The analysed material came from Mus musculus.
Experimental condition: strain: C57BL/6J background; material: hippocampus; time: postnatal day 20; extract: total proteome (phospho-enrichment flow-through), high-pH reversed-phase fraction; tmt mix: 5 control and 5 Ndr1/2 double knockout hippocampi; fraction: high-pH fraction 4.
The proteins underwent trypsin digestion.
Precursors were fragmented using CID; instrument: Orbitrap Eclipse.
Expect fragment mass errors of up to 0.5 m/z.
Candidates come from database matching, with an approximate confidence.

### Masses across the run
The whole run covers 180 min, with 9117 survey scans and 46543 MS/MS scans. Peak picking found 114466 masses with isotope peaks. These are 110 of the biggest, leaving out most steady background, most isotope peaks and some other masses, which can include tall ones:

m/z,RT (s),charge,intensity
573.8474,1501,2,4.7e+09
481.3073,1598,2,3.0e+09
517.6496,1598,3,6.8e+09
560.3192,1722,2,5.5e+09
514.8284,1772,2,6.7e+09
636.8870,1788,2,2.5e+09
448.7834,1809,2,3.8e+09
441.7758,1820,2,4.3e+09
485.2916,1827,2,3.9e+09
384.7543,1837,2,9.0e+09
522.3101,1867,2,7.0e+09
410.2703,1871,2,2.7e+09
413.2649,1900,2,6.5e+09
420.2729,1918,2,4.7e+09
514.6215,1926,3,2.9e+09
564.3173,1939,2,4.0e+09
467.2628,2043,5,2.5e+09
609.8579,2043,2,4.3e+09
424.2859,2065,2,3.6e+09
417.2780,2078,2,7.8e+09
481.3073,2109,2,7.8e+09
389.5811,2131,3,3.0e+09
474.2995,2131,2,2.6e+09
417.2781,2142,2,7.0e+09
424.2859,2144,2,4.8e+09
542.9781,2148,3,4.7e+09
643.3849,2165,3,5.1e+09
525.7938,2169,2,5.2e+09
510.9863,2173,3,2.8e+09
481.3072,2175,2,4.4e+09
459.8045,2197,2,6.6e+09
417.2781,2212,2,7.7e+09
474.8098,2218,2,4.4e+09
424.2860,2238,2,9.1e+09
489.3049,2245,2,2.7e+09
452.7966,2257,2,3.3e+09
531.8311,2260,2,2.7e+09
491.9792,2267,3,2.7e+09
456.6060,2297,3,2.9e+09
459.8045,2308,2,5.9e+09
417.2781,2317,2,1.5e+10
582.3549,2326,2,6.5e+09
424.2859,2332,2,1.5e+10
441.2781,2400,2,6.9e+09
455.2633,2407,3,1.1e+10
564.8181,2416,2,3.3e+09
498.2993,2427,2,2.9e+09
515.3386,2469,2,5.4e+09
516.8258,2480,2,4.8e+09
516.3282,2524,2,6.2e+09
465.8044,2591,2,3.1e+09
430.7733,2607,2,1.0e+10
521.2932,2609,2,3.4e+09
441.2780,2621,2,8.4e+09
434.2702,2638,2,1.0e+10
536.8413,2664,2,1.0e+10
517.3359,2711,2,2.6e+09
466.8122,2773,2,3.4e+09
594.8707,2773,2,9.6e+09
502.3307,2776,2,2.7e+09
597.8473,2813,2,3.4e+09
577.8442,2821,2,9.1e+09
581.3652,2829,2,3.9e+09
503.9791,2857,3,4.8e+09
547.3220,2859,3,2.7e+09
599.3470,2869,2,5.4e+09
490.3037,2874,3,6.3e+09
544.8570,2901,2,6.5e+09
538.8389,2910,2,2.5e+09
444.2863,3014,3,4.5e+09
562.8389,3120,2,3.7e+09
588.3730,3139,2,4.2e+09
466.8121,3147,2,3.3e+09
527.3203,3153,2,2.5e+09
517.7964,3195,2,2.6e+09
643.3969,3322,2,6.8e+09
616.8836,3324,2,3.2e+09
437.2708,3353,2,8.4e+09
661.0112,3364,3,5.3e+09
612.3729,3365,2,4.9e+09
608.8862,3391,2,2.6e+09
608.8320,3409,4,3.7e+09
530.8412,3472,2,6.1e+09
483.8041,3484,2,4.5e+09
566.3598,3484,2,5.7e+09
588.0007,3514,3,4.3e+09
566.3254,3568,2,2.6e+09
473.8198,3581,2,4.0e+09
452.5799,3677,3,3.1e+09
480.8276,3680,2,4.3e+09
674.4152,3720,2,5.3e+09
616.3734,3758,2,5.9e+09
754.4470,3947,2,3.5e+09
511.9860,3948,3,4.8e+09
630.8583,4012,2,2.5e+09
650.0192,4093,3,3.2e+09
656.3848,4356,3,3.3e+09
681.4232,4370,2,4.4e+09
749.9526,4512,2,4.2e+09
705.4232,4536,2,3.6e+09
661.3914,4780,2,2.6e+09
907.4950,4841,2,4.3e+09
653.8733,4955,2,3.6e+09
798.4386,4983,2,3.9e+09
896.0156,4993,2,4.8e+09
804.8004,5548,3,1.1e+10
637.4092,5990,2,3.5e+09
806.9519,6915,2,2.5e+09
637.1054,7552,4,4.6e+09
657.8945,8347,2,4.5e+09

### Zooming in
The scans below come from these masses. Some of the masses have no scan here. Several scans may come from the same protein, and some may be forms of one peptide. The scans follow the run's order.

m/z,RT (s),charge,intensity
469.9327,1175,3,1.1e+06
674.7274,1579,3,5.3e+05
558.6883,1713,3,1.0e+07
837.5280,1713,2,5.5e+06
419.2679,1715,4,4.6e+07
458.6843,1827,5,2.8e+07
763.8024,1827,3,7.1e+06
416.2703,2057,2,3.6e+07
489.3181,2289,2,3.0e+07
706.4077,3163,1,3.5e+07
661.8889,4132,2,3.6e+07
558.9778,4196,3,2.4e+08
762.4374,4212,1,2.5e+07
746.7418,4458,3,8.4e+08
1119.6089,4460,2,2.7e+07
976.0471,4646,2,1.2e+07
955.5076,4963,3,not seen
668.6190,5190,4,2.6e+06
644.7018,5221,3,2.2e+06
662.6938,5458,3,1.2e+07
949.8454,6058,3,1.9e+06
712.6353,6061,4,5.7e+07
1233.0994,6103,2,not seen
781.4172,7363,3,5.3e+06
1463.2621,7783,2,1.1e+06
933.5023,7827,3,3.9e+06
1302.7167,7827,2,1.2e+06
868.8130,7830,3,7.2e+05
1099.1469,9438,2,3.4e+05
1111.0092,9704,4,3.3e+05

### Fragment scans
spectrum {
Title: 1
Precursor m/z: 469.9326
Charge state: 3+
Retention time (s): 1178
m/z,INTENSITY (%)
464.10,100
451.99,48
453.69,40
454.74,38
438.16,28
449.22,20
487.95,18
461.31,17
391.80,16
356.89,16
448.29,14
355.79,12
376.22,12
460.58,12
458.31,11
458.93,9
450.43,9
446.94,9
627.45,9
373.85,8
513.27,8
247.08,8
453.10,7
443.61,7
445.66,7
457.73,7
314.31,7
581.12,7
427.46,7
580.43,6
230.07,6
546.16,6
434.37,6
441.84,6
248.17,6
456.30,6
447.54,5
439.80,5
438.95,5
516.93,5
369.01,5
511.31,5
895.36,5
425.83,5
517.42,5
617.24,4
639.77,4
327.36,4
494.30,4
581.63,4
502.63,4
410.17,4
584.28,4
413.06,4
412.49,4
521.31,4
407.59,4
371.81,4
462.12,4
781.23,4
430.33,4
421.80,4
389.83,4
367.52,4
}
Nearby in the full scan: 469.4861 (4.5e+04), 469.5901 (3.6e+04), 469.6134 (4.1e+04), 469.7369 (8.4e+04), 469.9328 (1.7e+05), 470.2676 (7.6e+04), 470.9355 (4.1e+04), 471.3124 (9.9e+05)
Interpretation: (tmt)-HTNAGANHK(tmt)
Confidence: 0.99
From: Zinc finger CCCH domain-containing protein 6 (Zc3h6, Q8BYK8)
Peak labels: 464.10 = parent-H2O+++ | 448.29 = b7++ | 355.79 = b5++ | 376.22 = y1 | 627.45 = y3 | 513.27 = y2 | 895.36 = b7 | 521.31 = y8++ | 781.23 = b6

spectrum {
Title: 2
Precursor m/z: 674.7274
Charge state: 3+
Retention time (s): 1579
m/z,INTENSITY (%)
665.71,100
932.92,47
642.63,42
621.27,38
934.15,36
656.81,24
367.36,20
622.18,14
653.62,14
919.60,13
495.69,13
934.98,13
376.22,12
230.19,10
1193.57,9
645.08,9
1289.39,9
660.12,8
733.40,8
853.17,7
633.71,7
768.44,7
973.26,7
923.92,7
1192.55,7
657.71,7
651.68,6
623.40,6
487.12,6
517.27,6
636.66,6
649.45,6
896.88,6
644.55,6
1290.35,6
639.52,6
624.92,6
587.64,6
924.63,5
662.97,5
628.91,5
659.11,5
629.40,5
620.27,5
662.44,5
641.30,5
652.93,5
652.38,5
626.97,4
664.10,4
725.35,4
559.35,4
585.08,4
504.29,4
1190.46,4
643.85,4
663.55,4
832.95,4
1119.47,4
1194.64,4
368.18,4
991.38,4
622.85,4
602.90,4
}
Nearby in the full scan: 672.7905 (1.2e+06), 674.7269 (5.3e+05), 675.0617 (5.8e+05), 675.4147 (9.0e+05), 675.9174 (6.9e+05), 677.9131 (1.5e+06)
Interpretation: (tmt)-QETHQHLADK(tmt)K(tmt)
Confidence: 0.99
From: Small ribosomal subunit protein uS5m (Mrps5, Q99N87)
Peak labels: 367.36 = y2++ | 919.60 = y4 | 495.69 = b6++ | 376.22 = y1 | 645.08 = b9++ | 1289.39 = b9 | 733.40 = y2 | 768.44 = y9++ | 487.12 = b2 | 649.45 = y7++ | 1290.35 = b9 isotope | 725.35 = b4 | 832.95 = y10++

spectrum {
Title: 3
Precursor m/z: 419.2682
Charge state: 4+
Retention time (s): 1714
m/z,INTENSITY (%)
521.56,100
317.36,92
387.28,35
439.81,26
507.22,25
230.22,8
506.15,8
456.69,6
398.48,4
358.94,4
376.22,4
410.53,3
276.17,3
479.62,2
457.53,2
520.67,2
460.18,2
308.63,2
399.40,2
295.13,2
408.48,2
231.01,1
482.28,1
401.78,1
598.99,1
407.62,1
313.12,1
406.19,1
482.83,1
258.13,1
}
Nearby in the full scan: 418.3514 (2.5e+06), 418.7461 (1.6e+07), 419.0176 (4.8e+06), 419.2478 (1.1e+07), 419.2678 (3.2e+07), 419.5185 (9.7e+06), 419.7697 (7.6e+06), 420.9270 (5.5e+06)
Interpretation: (tmt)-EK(tmt)PVETRK(tmt)
Confidence: 0.98
From: Tropomodulin-2 (Tmod2, Q9JKK7)
Peak labels: 521.56 = b5++ | 317.36 = y3++ | 376.22 = y1

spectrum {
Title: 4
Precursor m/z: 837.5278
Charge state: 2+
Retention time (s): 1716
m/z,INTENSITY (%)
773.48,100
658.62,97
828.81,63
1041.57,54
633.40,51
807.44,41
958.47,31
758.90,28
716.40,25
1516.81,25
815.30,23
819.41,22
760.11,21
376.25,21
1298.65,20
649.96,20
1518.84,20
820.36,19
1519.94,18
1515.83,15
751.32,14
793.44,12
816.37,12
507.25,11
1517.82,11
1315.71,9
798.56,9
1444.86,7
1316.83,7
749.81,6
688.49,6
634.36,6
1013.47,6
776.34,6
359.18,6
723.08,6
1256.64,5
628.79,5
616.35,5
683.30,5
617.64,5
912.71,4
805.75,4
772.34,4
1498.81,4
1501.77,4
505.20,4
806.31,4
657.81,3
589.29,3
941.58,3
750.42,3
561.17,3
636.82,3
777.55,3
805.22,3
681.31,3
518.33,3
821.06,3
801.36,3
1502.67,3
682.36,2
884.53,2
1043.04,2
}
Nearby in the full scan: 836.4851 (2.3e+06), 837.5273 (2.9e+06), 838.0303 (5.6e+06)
Interpretation: (tmt)-EK(tmt)PVETRK(tmt)
Confidence: 0.90
From: Tropomodulin-2 (Tmod2, Q9JKK7)
Peak labels: 658.62 = y7++ | 828.81 = parent-H2O++ | 1041.57 = b5 | 633.40 = y3 | 958.47 = y6 | 716.40 = b2 | 376.25 = y1 | 1298.65 = b7 | 1315.71 = y7 | 1316.83 = y7 isotope | 688.49 = a2 | 634.36 = y3 isotope | 616.35 = y3-NH3 | 941.58 = y6-NH3 | 884.53 = a4

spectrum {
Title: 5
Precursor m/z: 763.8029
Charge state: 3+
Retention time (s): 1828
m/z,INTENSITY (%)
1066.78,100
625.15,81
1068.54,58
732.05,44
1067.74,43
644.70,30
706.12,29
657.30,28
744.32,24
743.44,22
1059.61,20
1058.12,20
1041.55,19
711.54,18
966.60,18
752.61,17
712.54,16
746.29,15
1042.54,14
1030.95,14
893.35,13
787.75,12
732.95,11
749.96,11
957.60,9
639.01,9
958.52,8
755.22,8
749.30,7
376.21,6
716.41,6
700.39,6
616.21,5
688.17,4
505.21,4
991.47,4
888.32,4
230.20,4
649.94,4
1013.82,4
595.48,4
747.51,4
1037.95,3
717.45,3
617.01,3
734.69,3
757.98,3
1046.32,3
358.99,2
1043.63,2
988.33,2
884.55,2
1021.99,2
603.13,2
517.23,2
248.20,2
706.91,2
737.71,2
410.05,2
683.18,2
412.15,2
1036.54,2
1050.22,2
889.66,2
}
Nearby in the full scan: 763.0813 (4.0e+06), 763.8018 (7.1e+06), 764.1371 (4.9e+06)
Against scan 4, the neutral mass is about 615.35 Da heavier. The peaks in common include that scan's b2, b5 and y1.
Interpretation: (tmt)-EK(tmt)PVETRK(tmt)EEK(tmt)
Confidence: 0.95
From: Tropomodulin-2 (Tmod2, Q9JKK7)
Peak labels: 625.15 = y6++ | 644.70 = y10+++ | 1041.55 = b5 | 1042.54 = b5 isotope | 893.35 = b9++ | 787.75 = y9++ | 376.21 = y1 | 716.41 = b2 | 505.21 = y2 | 991.47 = y4 | 649.94 = b7++ | 717.45 = b2 isotope | 757.98 = parent-H2O+++

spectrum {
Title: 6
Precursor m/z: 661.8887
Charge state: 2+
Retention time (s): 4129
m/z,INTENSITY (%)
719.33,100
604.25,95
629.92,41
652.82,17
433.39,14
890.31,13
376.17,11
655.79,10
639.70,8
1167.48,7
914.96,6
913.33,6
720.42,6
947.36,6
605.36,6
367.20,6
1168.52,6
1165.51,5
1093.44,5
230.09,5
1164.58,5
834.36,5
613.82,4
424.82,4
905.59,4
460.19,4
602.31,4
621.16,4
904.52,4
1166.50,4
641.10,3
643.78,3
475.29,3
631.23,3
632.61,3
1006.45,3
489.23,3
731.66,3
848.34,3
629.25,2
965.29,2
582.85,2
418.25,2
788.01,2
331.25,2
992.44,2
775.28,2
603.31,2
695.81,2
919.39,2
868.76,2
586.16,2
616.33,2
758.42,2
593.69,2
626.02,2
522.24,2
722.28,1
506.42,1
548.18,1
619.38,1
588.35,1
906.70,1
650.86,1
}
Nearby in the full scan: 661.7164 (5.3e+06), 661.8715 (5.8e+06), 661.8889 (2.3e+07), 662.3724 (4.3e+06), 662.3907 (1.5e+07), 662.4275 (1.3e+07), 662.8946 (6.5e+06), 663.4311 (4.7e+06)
Interpretation: (tmt)-STADPFVK(tmt)
Confidence: 0.99
From: Synaptotagmin-12 (Syt12, Q920N7)
Peak labels: 719.33 = y4 | 604.25 = b4 | 652.82 = parent-H2O++ | 376.17 = y1 | 720.42 = y4 isotope | 947.36 = b7 | 834.36 = y5 | 475.29 = y2 | 1006.45 = y7 | 489.23 = b3 | 848.34 = b6

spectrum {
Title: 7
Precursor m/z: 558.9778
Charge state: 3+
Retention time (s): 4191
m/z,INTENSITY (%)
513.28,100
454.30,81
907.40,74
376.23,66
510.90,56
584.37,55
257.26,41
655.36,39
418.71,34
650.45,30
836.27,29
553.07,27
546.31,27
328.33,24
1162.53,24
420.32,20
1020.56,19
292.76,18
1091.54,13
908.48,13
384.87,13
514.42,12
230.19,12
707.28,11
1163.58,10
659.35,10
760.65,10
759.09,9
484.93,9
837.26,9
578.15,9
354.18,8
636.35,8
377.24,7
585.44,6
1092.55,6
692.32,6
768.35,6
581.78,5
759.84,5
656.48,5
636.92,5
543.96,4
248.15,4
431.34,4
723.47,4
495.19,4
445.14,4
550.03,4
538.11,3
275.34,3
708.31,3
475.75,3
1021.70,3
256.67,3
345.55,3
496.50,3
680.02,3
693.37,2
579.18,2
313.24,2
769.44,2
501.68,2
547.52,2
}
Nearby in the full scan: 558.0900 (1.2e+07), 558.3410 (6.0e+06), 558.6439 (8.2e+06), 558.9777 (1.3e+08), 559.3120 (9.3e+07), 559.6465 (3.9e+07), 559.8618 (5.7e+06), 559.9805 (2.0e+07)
Interpretation: (tmt)-SNFEEALAAHK(tmt)
Confidence: 0.99
From: Protein disulfide-isomerase (P4hb, P09103)
Peak labels: 513.28 = y2 | 454.30 = b6++ | 907.40 = b6 | 376.23 = y1 | 510.90 = b7++ | 584.37 = y3 | 257.26 = y2++ or y5+++ | 655.36 = y4 | 418.71 = b5++ | 650.45 = b10++ | 836.27 = b5 | 553.07 = parent-H2O+++ | 546.31 = b8++ | 328.33 = y4++ | 1162.53 = b9 | 420.32 = y6++ | 1020.56 = b7 | 292.76 = y3++ | 1091.54 = b8 | 908.48 = b6 isotope | 384.87 = y5++ | 514.42 = y2 isotope | 707.28 = b4 | 1163.58 = b9 isotope | 484.93 = y7++ | 837.26 = b5 isotope | 578.15 = b3 | 354.18 = b4++ | 377.24 = y1 isotope | 585.44 = y3 isotope | 1092.55 = b8 isotope | 768.35 = y5 | 581.78 = b9++ | 656.48 = y4 isotope | 431.34 = b2 | 495.19 = y2-H2O | 445.14 = b6-H2O++ | 708.31 = b4 isotope | 475.75 = y7-H2O++ | 1021.70 = b7 isotope | 680.02 = y10++ | 579.18 = b3 isotope | 769.44 = y5 isotope | 501.68 = b7-H2O++

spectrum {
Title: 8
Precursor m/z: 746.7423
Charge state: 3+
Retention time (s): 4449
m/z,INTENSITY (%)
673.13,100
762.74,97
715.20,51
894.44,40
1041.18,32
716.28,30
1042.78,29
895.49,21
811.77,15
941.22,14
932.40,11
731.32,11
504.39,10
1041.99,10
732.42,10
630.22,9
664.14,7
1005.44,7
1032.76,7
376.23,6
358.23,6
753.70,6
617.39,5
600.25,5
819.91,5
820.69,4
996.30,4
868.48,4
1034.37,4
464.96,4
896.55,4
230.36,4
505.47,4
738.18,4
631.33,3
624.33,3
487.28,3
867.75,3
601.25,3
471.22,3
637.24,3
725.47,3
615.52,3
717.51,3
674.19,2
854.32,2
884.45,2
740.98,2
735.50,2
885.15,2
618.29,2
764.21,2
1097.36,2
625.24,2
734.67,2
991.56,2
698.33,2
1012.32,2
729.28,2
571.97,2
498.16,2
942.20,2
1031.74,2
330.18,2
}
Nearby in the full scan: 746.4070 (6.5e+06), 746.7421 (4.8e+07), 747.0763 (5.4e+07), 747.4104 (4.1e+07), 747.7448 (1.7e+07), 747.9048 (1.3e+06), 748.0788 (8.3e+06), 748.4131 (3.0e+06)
Interpretation: (tmt)-QLEDGRTLSDYNIQK(tmt)
Confidence: 0.99
From: Ubiquitin-ribosomal protein eS31 fusion protein (Rps27a, P62983) (or a close relative)
Peak labels: 673.13 = b10++ | 762.74 = y11++ | 715.20 = b4 | 894.44 = y5 | 716.28 = b4 isotope | 895.49 = y5 isotope | 811.77 = b12++ | 941.22 = y14++ | 731.32 = y4 | 504.39 = y2 | 376.23 = y1 | 617.39 = y3 | 600.25 = b3 | 819.91 = y12++ | 487.28 = y2-NH3 | 471.22 = b2 | 615.52 = b9++ | 884.45 = y13++ | 618.29 = y3 isotope

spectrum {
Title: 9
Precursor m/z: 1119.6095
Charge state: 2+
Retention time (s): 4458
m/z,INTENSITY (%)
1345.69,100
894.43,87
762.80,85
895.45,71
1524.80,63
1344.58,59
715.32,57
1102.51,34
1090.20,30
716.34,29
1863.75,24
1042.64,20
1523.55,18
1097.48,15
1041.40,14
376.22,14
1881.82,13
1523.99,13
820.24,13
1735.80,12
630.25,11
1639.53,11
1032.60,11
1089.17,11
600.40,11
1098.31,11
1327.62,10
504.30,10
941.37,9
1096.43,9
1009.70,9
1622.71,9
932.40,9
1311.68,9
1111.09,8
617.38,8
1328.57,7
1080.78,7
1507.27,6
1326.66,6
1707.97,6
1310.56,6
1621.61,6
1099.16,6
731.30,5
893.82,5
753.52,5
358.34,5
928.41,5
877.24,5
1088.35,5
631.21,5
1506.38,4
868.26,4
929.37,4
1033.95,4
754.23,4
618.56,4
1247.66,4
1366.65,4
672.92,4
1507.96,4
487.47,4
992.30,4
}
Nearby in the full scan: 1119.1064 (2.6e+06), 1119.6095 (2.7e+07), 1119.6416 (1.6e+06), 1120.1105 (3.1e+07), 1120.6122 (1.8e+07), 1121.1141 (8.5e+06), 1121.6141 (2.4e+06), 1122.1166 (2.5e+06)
The same neutral mass as scan 8, at another charge and at about the same time. Recurring here: that scan's y1, y2, y3, y4, y5, y11++, y12++ and y14++.
Interpretation: (tmt)-QLEDGRTLSDYNIQK(tmt)
Confidence: 0.99
From: Ubiquitin-ribosomal protein eS31 fusion protein (Rps27a, P62983) (or a close relative)
Peak labels: 894.43 = y5 | 762.80 = y11++ | 1344.58 = b10 | 715.32 = b4 | 716.34 = b4 isotope | 1523.55 = y11 | 376.22 = y1 | 820.24 = y12++ | 600.40 = b3 | 1327.62 = b10-NH3 | 504.30 = y2 | 941.37 = y14++ | 1096.43 = y7 | 1009.70 = y6 | 617.38 = y3 | 1328.57 = b10-NH3 isotope | 1326.66 = b10-H2O | 1310.56 = y9 | 1621.61 = b12 | 731.30 = y4 | 753.52 = y11-H2O++ | 928.41 = b6 | 618.56 = y3 isotope | 672.92 = b10++

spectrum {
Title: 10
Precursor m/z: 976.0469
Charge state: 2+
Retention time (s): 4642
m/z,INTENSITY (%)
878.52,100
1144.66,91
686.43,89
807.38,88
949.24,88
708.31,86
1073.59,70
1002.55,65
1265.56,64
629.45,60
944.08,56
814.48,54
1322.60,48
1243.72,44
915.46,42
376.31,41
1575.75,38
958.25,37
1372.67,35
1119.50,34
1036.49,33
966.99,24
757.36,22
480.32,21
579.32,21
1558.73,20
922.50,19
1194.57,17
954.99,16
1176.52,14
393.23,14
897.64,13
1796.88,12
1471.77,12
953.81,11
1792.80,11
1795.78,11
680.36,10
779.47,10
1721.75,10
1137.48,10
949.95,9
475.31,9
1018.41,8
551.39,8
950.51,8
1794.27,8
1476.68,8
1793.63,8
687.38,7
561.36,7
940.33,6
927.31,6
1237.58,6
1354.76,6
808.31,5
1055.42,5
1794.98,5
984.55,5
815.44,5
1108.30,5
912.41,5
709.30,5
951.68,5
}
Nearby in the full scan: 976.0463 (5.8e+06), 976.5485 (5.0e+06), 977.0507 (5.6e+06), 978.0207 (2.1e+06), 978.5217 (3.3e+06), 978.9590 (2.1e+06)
Interpretation: (tmt)-YSVEVAASTGAGPGVK(tmt)
Confidence: 0.99
From: Roundabout homolog 1 (Robo1, O89026)
Peak labels: 878.52 = b6 | 1144.66 = y11 | 686.43 = y5 | 807.38 = b5 | 708.31 = b4 | 1073.59 = y10 | 1002.55 = y9 | 1265.56 = b11 | 629.45 = y4 | 814.48 = y7 | 1322.60 = b12 | 1243.72 = y12 | 915.46 = y8 | 376.31 = y1 | 1575.75 = b15 | 1372.67 = y13 | 1119.50 = b9-H2O | 1036.49 = b8 | 966.99 = parent-H2O++ | 757.36 = y6 | 480.32 = b2 | 579.32 = b3 | 1558.73 = y15 or b15-NH3 | 1194.57 = b10 | 1176.52 = b10-H2O | 393.23 = b1 | 1471.77 = y14 | 680.36 = a4 | 779.47 = a5 | 1137.48 = b9 | 475.31 = y2 | 1018.41 = b8-H2O | 551.39 = a3 | 1476.68 = b14 | 687.38 = y5 isotope | 561.36 = b3-H2O | 1237.58 = a11 | 1354.76 = y13-H2O | 808.31 = b5 isotope | 984.55 = y9-H2O | 815.44 = y7 isotope | 709.30 = b4 isotope

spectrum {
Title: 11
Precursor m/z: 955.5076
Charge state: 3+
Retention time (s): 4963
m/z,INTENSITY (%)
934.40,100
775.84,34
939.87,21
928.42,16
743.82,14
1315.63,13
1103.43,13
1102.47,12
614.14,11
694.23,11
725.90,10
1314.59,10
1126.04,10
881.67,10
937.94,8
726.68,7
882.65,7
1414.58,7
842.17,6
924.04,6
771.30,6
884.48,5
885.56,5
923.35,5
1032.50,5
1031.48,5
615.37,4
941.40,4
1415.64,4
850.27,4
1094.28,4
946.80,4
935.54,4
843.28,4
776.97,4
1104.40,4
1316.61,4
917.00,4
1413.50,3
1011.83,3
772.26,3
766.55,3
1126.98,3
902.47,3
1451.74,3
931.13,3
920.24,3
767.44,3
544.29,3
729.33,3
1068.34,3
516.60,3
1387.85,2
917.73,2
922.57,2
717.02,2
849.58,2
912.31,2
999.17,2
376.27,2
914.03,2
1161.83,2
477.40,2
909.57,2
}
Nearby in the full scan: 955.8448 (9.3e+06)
Interpretation: (tmt)-GGAEVQ(deam)IFAPDVPQM(ox)HVIDHTK(tmt)
Confidence: 0.30
Close rivals: (tmt)-GGAEVQIFAPDVPQM(ox)HVIDHTK(tmt) at M+1 (prob. 0.30); (tmt)-GGAEVQIFAPDVPQ(deam)M(ox)HVIDHTK(tmt) (prob. 0.20); (tmt)-GGAEVQ(deam)IFAPDVPQMH(ox)VIDHTK(tmt) (prob. 0.05)
From: Glutamine amidotransferase-like class 1 domain-containing protein 3, mitochondrial (Gatd3, Q9D172)
Peak labels (best match): 775.84 = y11++ | 1315.63 = b11 | 1103.43 = b9 | 1102.47 = y17-H2O++ | 614.14 = y3 | 725.90 = y10++ | 1126.04 = b19++ | 881.67 = y13++ | 1414.58 = b12 | 923.35 = y6-H2O | 1032.50 = b8 | 941.40 = y6 | 1415.64 = b12 isotope | 1104.40 = b9 isotope | 1316.61 = b11 isotope | 917.00 = y14++ | 1011.83 = b17++ | 544.29 = b4 | 729.33 = y4 | 376.27 = y1

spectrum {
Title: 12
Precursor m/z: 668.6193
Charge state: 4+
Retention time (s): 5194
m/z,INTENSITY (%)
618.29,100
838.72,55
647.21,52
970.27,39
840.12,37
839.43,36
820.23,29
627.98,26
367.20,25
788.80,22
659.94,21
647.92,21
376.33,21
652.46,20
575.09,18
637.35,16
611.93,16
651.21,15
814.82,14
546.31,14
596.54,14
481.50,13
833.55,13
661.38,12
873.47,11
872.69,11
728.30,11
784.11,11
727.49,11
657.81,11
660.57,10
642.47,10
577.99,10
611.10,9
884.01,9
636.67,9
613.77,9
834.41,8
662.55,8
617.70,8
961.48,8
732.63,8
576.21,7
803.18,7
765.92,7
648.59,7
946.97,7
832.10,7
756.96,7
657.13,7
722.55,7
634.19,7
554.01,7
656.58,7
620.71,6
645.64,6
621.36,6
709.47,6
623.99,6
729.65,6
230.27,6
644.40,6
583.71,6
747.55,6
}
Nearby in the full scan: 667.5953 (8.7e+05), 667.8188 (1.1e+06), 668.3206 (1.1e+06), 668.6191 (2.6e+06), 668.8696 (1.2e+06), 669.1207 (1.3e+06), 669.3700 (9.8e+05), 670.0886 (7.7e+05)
Interpretation: (tmt)-SC(cam)TLEERIEFSELDK(tmt)K(tmt)
Confidence: 0.99
From: Phosphomannomutase 1 (Pmm1, O35621)
Peak labels: 618.29 = y11+++ | 970.27 = b14++ | 820.23 = b5 | 376.33 = y1 | 481.50 = y4++ | 661.38 = y12+++ | 784.11 = y9++ | 727.49 = y8++

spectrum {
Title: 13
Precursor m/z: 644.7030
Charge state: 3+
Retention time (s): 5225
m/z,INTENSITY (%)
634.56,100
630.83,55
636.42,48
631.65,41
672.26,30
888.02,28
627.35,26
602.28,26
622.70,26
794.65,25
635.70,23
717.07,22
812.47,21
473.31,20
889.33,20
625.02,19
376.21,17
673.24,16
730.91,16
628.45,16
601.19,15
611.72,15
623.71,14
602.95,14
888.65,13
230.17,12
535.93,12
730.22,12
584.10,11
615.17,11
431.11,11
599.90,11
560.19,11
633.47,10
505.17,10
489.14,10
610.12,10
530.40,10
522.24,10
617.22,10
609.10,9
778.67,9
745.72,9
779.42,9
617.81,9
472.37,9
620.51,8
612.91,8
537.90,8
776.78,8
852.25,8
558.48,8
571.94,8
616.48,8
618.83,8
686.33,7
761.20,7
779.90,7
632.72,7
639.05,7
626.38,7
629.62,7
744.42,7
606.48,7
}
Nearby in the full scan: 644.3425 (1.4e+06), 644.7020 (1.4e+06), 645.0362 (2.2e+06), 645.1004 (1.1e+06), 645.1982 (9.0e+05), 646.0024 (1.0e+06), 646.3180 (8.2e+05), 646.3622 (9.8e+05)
Interpretation: no reliable match

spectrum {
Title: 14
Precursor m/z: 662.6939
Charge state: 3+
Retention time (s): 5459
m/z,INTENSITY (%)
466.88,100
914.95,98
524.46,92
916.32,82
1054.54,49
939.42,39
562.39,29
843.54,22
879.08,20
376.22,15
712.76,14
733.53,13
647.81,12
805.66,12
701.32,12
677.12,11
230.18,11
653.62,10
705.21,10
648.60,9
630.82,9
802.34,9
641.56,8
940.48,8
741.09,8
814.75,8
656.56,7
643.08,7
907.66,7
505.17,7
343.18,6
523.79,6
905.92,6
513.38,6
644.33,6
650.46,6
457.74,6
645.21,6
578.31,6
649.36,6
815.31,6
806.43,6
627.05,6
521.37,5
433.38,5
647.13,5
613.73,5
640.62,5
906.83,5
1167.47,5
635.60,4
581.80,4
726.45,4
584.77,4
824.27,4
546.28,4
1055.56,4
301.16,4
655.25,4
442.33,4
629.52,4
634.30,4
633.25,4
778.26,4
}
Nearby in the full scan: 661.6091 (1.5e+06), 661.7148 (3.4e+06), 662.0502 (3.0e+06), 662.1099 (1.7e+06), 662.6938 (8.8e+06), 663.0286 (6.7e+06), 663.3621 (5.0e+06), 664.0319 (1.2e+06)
Interpretation: (tmt)-AGYGVFDDITRGEK(tmt)
Confidence: 0.99
From: Alsin (Als2, Q920R0)
Peak labels: 466.88 = y6++ | 524.46 = y7++ | 1054.54 = b8 | 939.42 = b7 | 562.39 = y3 | 843.54 = y13++ | 376.22 = y1 | 712.76 = b11++ | 733.53 = y11++ | 805.66 = b13++ or y12-H2O++ | 701.32 = y4-NH3 | 677.12 = b5 | 705.21 = y10++ | 802.34 = y5-NH3 | 940.48 = b7 isotope | 505.17 = y2 | 578.31 = b4 | 521.37 = b3 | 1167.47 = b9 | 581.80 = y8++ | 824.27 = b6 | 1055.56 = b8 isotope | 301.16 = b1 | 655.25 = y9++

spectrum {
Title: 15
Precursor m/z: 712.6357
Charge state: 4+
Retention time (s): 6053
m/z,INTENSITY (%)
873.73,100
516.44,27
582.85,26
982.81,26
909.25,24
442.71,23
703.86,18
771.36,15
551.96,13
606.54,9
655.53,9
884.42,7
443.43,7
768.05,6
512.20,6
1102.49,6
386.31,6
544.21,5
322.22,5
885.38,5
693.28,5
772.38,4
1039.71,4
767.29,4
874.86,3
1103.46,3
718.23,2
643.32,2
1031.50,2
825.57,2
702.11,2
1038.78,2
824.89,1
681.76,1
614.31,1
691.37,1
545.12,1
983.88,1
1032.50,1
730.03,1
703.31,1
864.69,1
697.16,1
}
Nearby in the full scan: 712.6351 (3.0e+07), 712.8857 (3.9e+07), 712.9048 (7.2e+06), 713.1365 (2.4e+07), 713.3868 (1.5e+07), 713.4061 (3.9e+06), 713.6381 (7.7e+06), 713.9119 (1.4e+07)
Interpretation: (tmt)-GGAEVQIFAPDVPQMHVIDHTK(tmt)
Confidence: 0.90
From: Glutamine amidotransferase-like class 1 domain-containing protein 3, mitochondrial (Gatd3, Q9D172)
Peak labels: 873.73 = y13++ | 516.44 = b8++ | 582.85 = y13+++ | 982.81 = y15++ | 909.25 = y14++ | 442.71 = b7++ | 771.36 = b6 | 551.96 = b9++ | 606.54 = y14+++ | 655.53 = y15+++ | 884.42 = b7 | 512.20 = y11+++ | 1102.49 = b9 | 544.21 = b4 | 693.28 = y16+++ | 772.38 = b6 isotope | 767.29 = y11++ | 1103.46 = b9 isotope | 545.12 = b4 isotope

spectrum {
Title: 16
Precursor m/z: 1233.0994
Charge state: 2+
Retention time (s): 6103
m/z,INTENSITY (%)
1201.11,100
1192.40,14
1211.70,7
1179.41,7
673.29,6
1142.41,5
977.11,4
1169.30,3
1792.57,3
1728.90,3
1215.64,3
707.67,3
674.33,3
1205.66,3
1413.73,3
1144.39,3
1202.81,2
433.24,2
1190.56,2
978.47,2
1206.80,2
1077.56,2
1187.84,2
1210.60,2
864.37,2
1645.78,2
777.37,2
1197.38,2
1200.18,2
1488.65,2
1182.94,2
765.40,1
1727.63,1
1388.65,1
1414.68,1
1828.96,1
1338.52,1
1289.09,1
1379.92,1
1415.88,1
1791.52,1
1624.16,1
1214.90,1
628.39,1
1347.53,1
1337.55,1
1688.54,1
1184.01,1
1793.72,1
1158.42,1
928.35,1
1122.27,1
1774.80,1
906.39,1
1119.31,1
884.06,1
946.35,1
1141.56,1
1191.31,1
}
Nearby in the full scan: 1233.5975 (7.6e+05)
Interpretation: (tmt)-VTAGDM(ox)GSYTC(cam)VAENMVGK(tmt) at M+1
Confidence: 0.90
From: Roundabout homolog 1 (Robo1, O89026)
Peak labels: 673.29 = b5 | 674.33 = b5 isotope | 433.24 = y2 | 1210.60 = b10-H2O

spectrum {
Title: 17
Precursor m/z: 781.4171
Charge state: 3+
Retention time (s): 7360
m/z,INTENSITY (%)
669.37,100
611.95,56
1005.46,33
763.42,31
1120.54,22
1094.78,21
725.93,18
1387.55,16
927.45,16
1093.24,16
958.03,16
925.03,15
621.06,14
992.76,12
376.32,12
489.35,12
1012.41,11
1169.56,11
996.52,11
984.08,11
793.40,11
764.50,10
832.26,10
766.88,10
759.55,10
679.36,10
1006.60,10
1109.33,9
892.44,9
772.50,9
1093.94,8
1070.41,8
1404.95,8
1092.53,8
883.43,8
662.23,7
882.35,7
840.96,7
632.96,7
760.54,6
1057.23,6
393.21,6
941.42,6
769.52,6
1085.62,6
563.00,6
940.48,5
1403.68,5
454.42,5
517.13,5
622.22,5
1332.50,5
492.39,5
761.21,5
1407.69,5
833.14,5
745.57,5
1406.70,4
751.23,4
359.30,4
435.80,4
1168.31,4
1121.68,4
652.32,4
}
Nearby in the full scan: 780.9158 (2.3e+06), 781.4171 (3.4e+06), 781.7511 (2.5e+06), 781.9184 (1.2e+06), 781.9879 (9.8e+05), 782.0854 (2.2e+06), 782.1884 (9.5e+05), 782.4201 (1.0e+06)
Interpretation: (tmt)-EYTAGREADDIVNW(kyn)LK(tmt)
Confidence: 0.90
From: Protein disulfide-isomerase (P4hb, P09103)
Peak labels: 669.37 = b10++ | 611.95 = b9++ | 1005.46 = y6 | 1120.54 = y7 | 725.93 = b11++ | 927.45 = b14++ | 992.76 = y15++ | 376.32 = y1 | 489.35 = y2 | 984.08 = b15++ | 793.40 = y4 | 832.26 = b13++ | 766.88 = b12-NH3++ or b12-H2O++ | 679.36 = y3 | 1006.60 = y6 isotope | 892.44 = y5 | 454.42 = b6++ | 751.23 = b5 | 1121.68 = y7 isotope

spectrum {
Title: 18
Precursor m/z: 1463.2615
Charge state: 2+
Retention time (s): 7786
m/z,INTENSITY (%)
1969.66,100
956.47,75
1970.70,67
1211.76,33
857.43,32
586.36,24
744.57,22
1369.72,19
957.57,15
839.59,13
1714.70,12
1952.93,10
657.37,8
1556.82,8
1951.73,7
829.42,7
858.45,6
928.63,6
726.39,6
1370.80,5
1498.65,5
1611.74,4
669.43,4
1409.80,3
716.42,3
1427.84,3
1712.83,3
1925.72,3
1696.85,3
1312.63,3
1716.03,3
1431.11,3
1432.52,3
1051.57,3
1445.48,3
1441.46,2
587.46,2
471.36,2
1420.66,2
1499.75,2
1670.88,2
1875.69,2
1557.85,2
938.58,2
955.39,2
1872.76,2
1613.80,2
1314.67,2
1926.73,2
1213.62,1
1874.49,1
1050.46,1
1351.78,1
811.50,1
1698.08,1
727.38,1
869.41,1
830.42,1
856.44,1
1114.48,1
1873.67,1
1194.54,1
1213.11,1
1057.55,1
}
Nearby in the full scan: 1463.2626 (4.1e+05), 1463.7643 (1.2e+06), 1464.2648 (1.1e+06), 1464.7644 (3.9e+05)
Interpretation: (tmt)-LQDASLVPC(cam)TLEGTPGTSAELNLGPR
Confidence: 0.99
From: RELT-like protein 2 (Rell2, Q8BRJ3)
Peak labels: 1969.66 = y19 | 956.47 = y9 or b7 | 1970.70 = y19 isotope | 1211.76 = y12 | 857.43 = b6 | 586.36 = b3 | 744.57 = b5 | 1369.72 = y14 | 839.59 = b6-H2O | 1714.70 = b14 | 1952.93 = b17-NH3 or y19-NH3 | 657.37 = b4 | 1556.82 = b12 | 829.42 = a6 | 858.45 = b6 isotope | 726.39 = b5-H2O | 1370.80 = y14 isotope | 1498.65 = y15 | 1611.74 = y16 | 669.43 = y6 | 1409.80 = b11-H2O | 716.42 = a5 | 1427.84 = b11 | 1712.83 = y17 | 1696.85 = b14-H2O | 1312.63 = y13 | 587.46 = b3 isotope | 471.36 = b2 | 1499.75 = y15 isotope | 1557.85 = b12 isotope | 1613.80 = b13 | 1314.67 = b10 | 1213.62 = b9 | 869.41 = y8 | 1057.55 = y10

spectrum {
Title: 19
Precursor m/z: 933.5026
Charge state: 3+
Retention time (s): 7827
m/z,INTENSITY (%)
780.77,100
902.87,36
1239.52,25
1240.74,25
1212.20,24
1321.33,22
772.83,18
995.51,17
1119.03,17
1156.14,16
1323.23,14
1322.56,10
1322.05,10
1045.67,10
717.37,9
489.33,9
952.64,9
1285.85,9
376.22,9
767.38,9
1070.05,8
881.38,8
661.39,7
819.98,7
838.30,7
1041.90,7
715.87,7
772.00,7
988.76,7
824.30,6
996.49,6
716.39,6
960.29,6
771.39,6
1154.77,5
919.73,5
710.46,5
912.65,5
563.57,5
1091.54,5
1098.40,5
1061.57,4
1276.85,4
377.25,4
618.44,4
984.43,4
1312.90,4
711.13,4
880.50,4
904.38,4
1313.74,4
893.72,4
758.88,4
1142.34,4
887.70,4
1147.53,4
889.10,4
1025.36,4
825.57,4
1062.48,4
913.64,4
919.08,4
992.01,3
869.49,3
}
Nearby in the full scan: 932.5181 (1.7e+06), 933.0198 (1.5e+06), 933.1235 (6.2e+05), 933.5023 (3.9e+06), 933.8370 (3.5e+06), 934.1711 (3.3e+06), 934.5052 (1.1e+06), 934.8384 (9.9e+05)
Interpretation: (tmt)-FSVFGIDEDERNVSTGVVELK(tmt)
Confidence: 0.99
From: Synaptotagmin-12 (Syt12, Q920N7)
Peak labels: 780.77 = y12++ | 902.87 = y14++ | 1239.52 = b9 | 1212.20 = b20++ | 995.51 = b7 | 1119.03 = y18++ | 717.37 = y4 | 489.33 = y2 | 376.22 = y1 | 767.38 = b5 | 819.98 = b12++ | 715.87 = y11++ | 996.49 = b7 isotope | 710.46 = b4 | 1061.57 = y8 | 618.44 = y3 | 880.50 = b6 | 1062.48 = y8 isotope | 992.01 = b16++ | 869.49 = b13++

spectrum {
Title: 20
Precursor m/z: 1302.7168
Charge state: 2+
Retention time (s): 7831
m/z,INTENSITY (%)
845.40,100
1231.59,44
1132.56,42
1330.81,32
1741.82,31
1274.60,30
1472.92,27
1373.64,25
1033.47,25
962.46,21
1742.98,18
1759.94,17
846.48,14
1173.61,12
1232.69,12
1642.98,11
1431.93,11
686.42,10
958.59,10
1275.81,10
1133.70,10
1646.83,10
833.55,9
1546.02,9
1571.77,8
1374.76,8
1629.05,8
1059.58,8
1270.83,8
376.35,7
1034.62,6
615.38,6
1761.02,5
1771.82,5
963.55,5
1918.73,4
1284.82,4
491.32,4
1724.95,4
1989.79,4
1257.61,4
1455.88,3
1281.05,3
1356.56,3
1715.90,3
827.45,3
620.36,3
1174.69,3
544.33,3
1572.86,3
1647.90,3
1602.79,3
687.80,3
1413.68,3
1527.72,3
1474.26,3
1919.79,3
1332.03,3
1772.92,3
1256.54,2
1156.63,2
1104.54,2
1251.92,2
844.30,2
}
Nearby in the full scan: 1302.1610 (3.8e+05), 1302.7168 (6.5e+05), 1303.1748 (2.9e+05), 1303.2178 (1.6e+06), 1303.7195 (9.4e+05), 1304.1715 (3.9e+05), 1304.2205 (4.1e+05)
Interpretation: (tmt)-INSAAFEAVVVTNTIPQEDK(tmt)
Confidence: 0.99
From: Ribose-phosphate pyrophosphokinase 2 (Prps2, Q9CS42)
Peak labels: 845.40 = y5 | 1231.59 = b10 | 1132.56 = b9 | 1330.81 = b11 | 1741.82 = b15-H2O | 1274.60 = y9 | 1472.92 = y11 | 1373.64 = y10 | 1033.47 = b8 | 962.46 = b7 | 1759.94 = b15 | 846.48 = y5 isotope | 1173.61 = y8 | 1232.69 = b10 isotope | 1642.98 = y13 | 1431.93 = b12 | 686.42 = b5 | 958.59 = y6 | 1133.70 = b9 isotope | 1646.83 = b14 | 833.55 = b6 | 1546.02 = b13 | 1571.77 = y12 | 1374.76 = y10 isotope | 1059.58 = y7 | 376.35 = y1 | 1034.62 = b8 isotope | 615.38 = b4 | 1761.02 = b15 isotope | 1771.82 = y14 | 963.55 = b7 isotope | 491.32 = y2 | 1257.61 = y9-NH3 | 1455.88 = y11-NH3 | 1356.56 = y10-NH3 | 827.45 = y5-H2O | 620.36 = y3 | 1174.69 = y8 isotope | 544.33 = b3 | 1572.86 = y12 isotope | 1647.90 = b14 isotope | 1413.68 = b12-H2O | 1527.72 = b13-H2O | 1772.92 = y14 isotope | 1256.54 = y9-H2O | 1156.63 = y8-NH3 | 1104.54 = a9

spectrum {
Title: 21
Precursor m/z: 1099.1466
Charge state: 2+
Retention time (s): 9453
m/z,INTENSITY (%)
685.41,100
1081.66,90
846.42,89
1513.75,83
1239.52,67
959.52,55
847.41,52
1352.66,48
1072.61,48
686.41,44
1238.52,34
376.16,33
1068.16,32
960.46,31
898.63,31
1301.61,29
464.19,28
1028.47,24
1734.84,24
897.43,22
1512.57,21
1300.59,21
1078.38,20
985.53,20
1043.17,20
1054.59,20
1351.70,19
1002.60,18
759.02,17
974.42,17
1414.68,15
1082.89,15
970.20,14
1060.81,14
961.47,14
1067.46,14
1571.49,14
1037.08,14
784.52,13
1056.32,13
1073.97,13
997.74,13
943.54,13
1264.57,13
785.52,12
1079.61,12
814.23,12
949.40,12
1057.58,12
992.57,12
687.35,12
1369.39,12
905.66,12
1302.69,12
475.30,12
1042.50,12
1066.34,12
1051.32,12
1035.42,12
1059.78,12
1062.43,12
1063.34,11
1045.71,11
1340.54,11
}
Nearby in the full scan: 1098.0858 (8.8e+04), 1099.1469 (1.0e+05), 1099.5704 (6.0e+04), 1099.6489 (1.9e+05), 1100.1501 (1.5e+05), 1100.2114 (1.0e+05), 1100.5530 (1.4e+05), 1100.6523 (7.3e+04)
Interpretation: (tmt)-AYPLGDIPEDLVPLVK(tmt)
Confidence: 0.99
From: Vacuolar protein sorting-associated protein 8 homolog (Vps8, Q0P5W1)
Peak labels: 685.41 = y4 | 846.42 = b6 | 959.52 = b7 | 847.41 = b6 isotope | 686.41 = y4 isotope | 1238.52 = y9 | 376.16 = y1 | 960.46 = b7 isotope | 464.19 = b2 | 897.43 = y6 | 1300.59 = b10 | 1351.70 = y10 | 784.52 = y5 | 475.30 = y2

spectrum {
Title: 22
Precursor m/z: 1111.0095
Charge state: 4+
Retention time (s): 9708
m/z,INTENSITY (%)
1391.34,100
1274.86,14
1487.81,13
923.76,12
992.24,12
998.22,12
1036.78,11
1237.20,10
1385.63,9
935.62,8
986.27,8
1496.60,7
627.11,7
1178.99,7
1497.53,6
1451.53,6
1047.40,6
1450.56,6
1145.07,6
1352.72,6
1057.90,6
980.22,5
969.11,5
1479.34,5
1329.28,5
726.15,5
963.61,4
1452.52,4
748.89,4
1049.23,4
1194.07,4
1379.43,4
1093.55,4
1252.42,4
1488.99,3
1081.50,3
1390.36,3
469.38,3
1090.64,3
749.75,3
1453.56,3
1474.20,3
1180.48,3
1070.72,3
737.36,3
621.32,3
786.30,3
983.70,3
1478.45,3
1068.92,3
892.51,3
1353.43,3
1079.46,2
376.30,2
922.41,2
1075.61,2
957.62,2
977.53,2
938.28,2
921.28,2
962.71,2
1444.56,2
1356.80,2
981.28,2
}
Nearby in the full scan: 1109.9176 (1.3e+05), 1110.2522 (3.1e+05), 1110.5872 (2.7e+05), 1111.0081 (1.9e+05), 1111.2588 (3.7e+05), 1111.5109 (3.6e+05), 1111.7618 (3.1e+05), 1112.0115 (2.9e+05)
Interpretation: (tmt)-RYC(cam)LDSLDEDSFDIIHFFGNETSPGGNDFEIYADPR
Confidence: 0.90
From: Phosphomannomutase 1 (Pmm1, O35621)
Peak labels: 923.76 = b13++ | 998.22 = b23+++ | 1036.78 = b15++ | 1496.60 = b10 | 1497.53 = b10 isotope | 1451.53 = y13 isotope | 1450.56 = y13 | 621.32 = y5

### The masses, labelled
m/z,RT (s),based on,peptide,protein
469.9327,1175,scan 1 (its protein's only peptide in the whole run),(tmt)-HTNAGANHK(tmt),Zc3h6 (rests on one peptide)
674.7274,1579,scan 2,(tmt)-QETHQHLADK(tmt)K(tmt),Mrps5
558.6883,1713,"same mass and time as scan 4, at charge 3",(tmt)-EK(tmt)PVETRK(tmt),Tmod2
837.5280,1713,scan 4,(tmt)-EK(tmt)PVETRK(tmt),Tmod2
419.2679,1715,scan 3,(tmt)-EK(tmt)PVETRK(tmt),Tmod2
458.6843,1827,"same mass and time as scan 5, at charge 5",(tmt)-EK(tmt)PVETRK(tmt)EEK(tmt),Tmod2
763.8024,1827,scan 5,(tmt)-EK(tmt)PVETRK(tmt)EEK(tmt),Tmod2
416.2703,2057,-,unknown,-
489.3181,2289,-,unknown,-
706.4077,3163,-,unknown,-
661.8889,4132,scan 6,(tmt)-STADPFVK(tmt),Syt12
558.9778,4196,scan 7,(tmt)-SNFEEALAAHK(tmt),P4hb
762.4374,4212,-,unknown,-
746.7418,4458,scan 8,(tmt)-QLEDGRTLSDYNIQK(tmt),Rps27a (or a close relative)
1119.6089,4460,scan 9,(tmt)-QLEDGRTLSDYNIQK(tmt),Rps27a (or a close relative)
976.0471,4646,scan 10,(tmt)-YSVEVAASTGAGPGVK(tmt),Robo1
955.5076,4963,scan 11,(tmt)-GGAEVQ(deam)IFAPDVPQM(ox)HVIDHTK(tmt) (modification uncertain),Gatd3
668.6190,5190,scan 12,(tmt)-SC(cam)TLEERIEFSELDK(tmt)K(tmt),Pmm1
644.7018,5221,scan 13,unknown,-
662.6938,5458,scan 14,(tmt)-AGYGVFDDITRGEK(tmt),Als2
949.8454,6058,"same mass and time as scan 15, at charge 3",(tmt)-GGAEVQIFAPDVPQMHVIDHTK(tmt),Gatd3
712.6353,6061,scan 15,(tmt)-GGAEVQIFAPDVPQMHVIDHTK(tmt),Gatd3
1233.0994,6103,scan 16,(tmt)-VTAGDM(ox)GSYTC(cam)VAENMVGK(tmt) at M+1,Robo1
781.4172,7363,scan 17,(tmt)-EYTAGREADDIVNW(kyn)LK(tmt),P4hb
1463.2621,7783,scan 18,(tmt)-LQDASLVPC(cam)TLEGTPGTSAELNLGPR,Rell2
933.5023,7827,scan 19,(tmt)-FSVFGIDEDERNVSTGVVELK(tmt),Syt12
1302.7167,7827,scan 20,(tmt)-INSAAFEAVVVTNTIPQEDK(tmt),Prps2
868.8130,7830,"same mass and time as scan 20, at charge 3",(tmt)-INSAAFEAVVVTNTIPQEDK(tmt),Prps2
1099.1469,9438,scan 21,(tmt)-AYPLGDIPEDLVPLVK(tmt),Vps8
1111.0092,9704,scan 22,(tmt)-RYC(cam)LDSLDEDSFDIIHFFGNETSPGGNDFEIYADPR,Pmm1

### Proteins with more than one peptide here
- Scans 3, 4 and 5: 2 peptides of Tropomodulin-2 (Tmod2, Q9JKK7). These scans cover residues 102-112 of its 351 residues.
- Scans 6 and 19: 2 peptides of Synaptotagmin-12 (Syt12, Q920N7). These scans cover residues 237-257 and 317-324 of its 421 residues.
- Scans 7 and 17: 2 peptides of Protein disulfide-isomerase (P4hb, P09103). These scans cover residues 34-44 and 117-132 of its 509 residues.
- Scans 10 and 16: 2 peptides of Roundabout homolog 1 (Robo1, O89026). These scans cover residues 281-299 and 809-824 of its 1612 residues.
- Scans 12 and 22: 2 peptides of Phosphomannomutase 1 (Pmm1, O35621). These scans cover residues 144-159 and 199-234 of its 262 residues.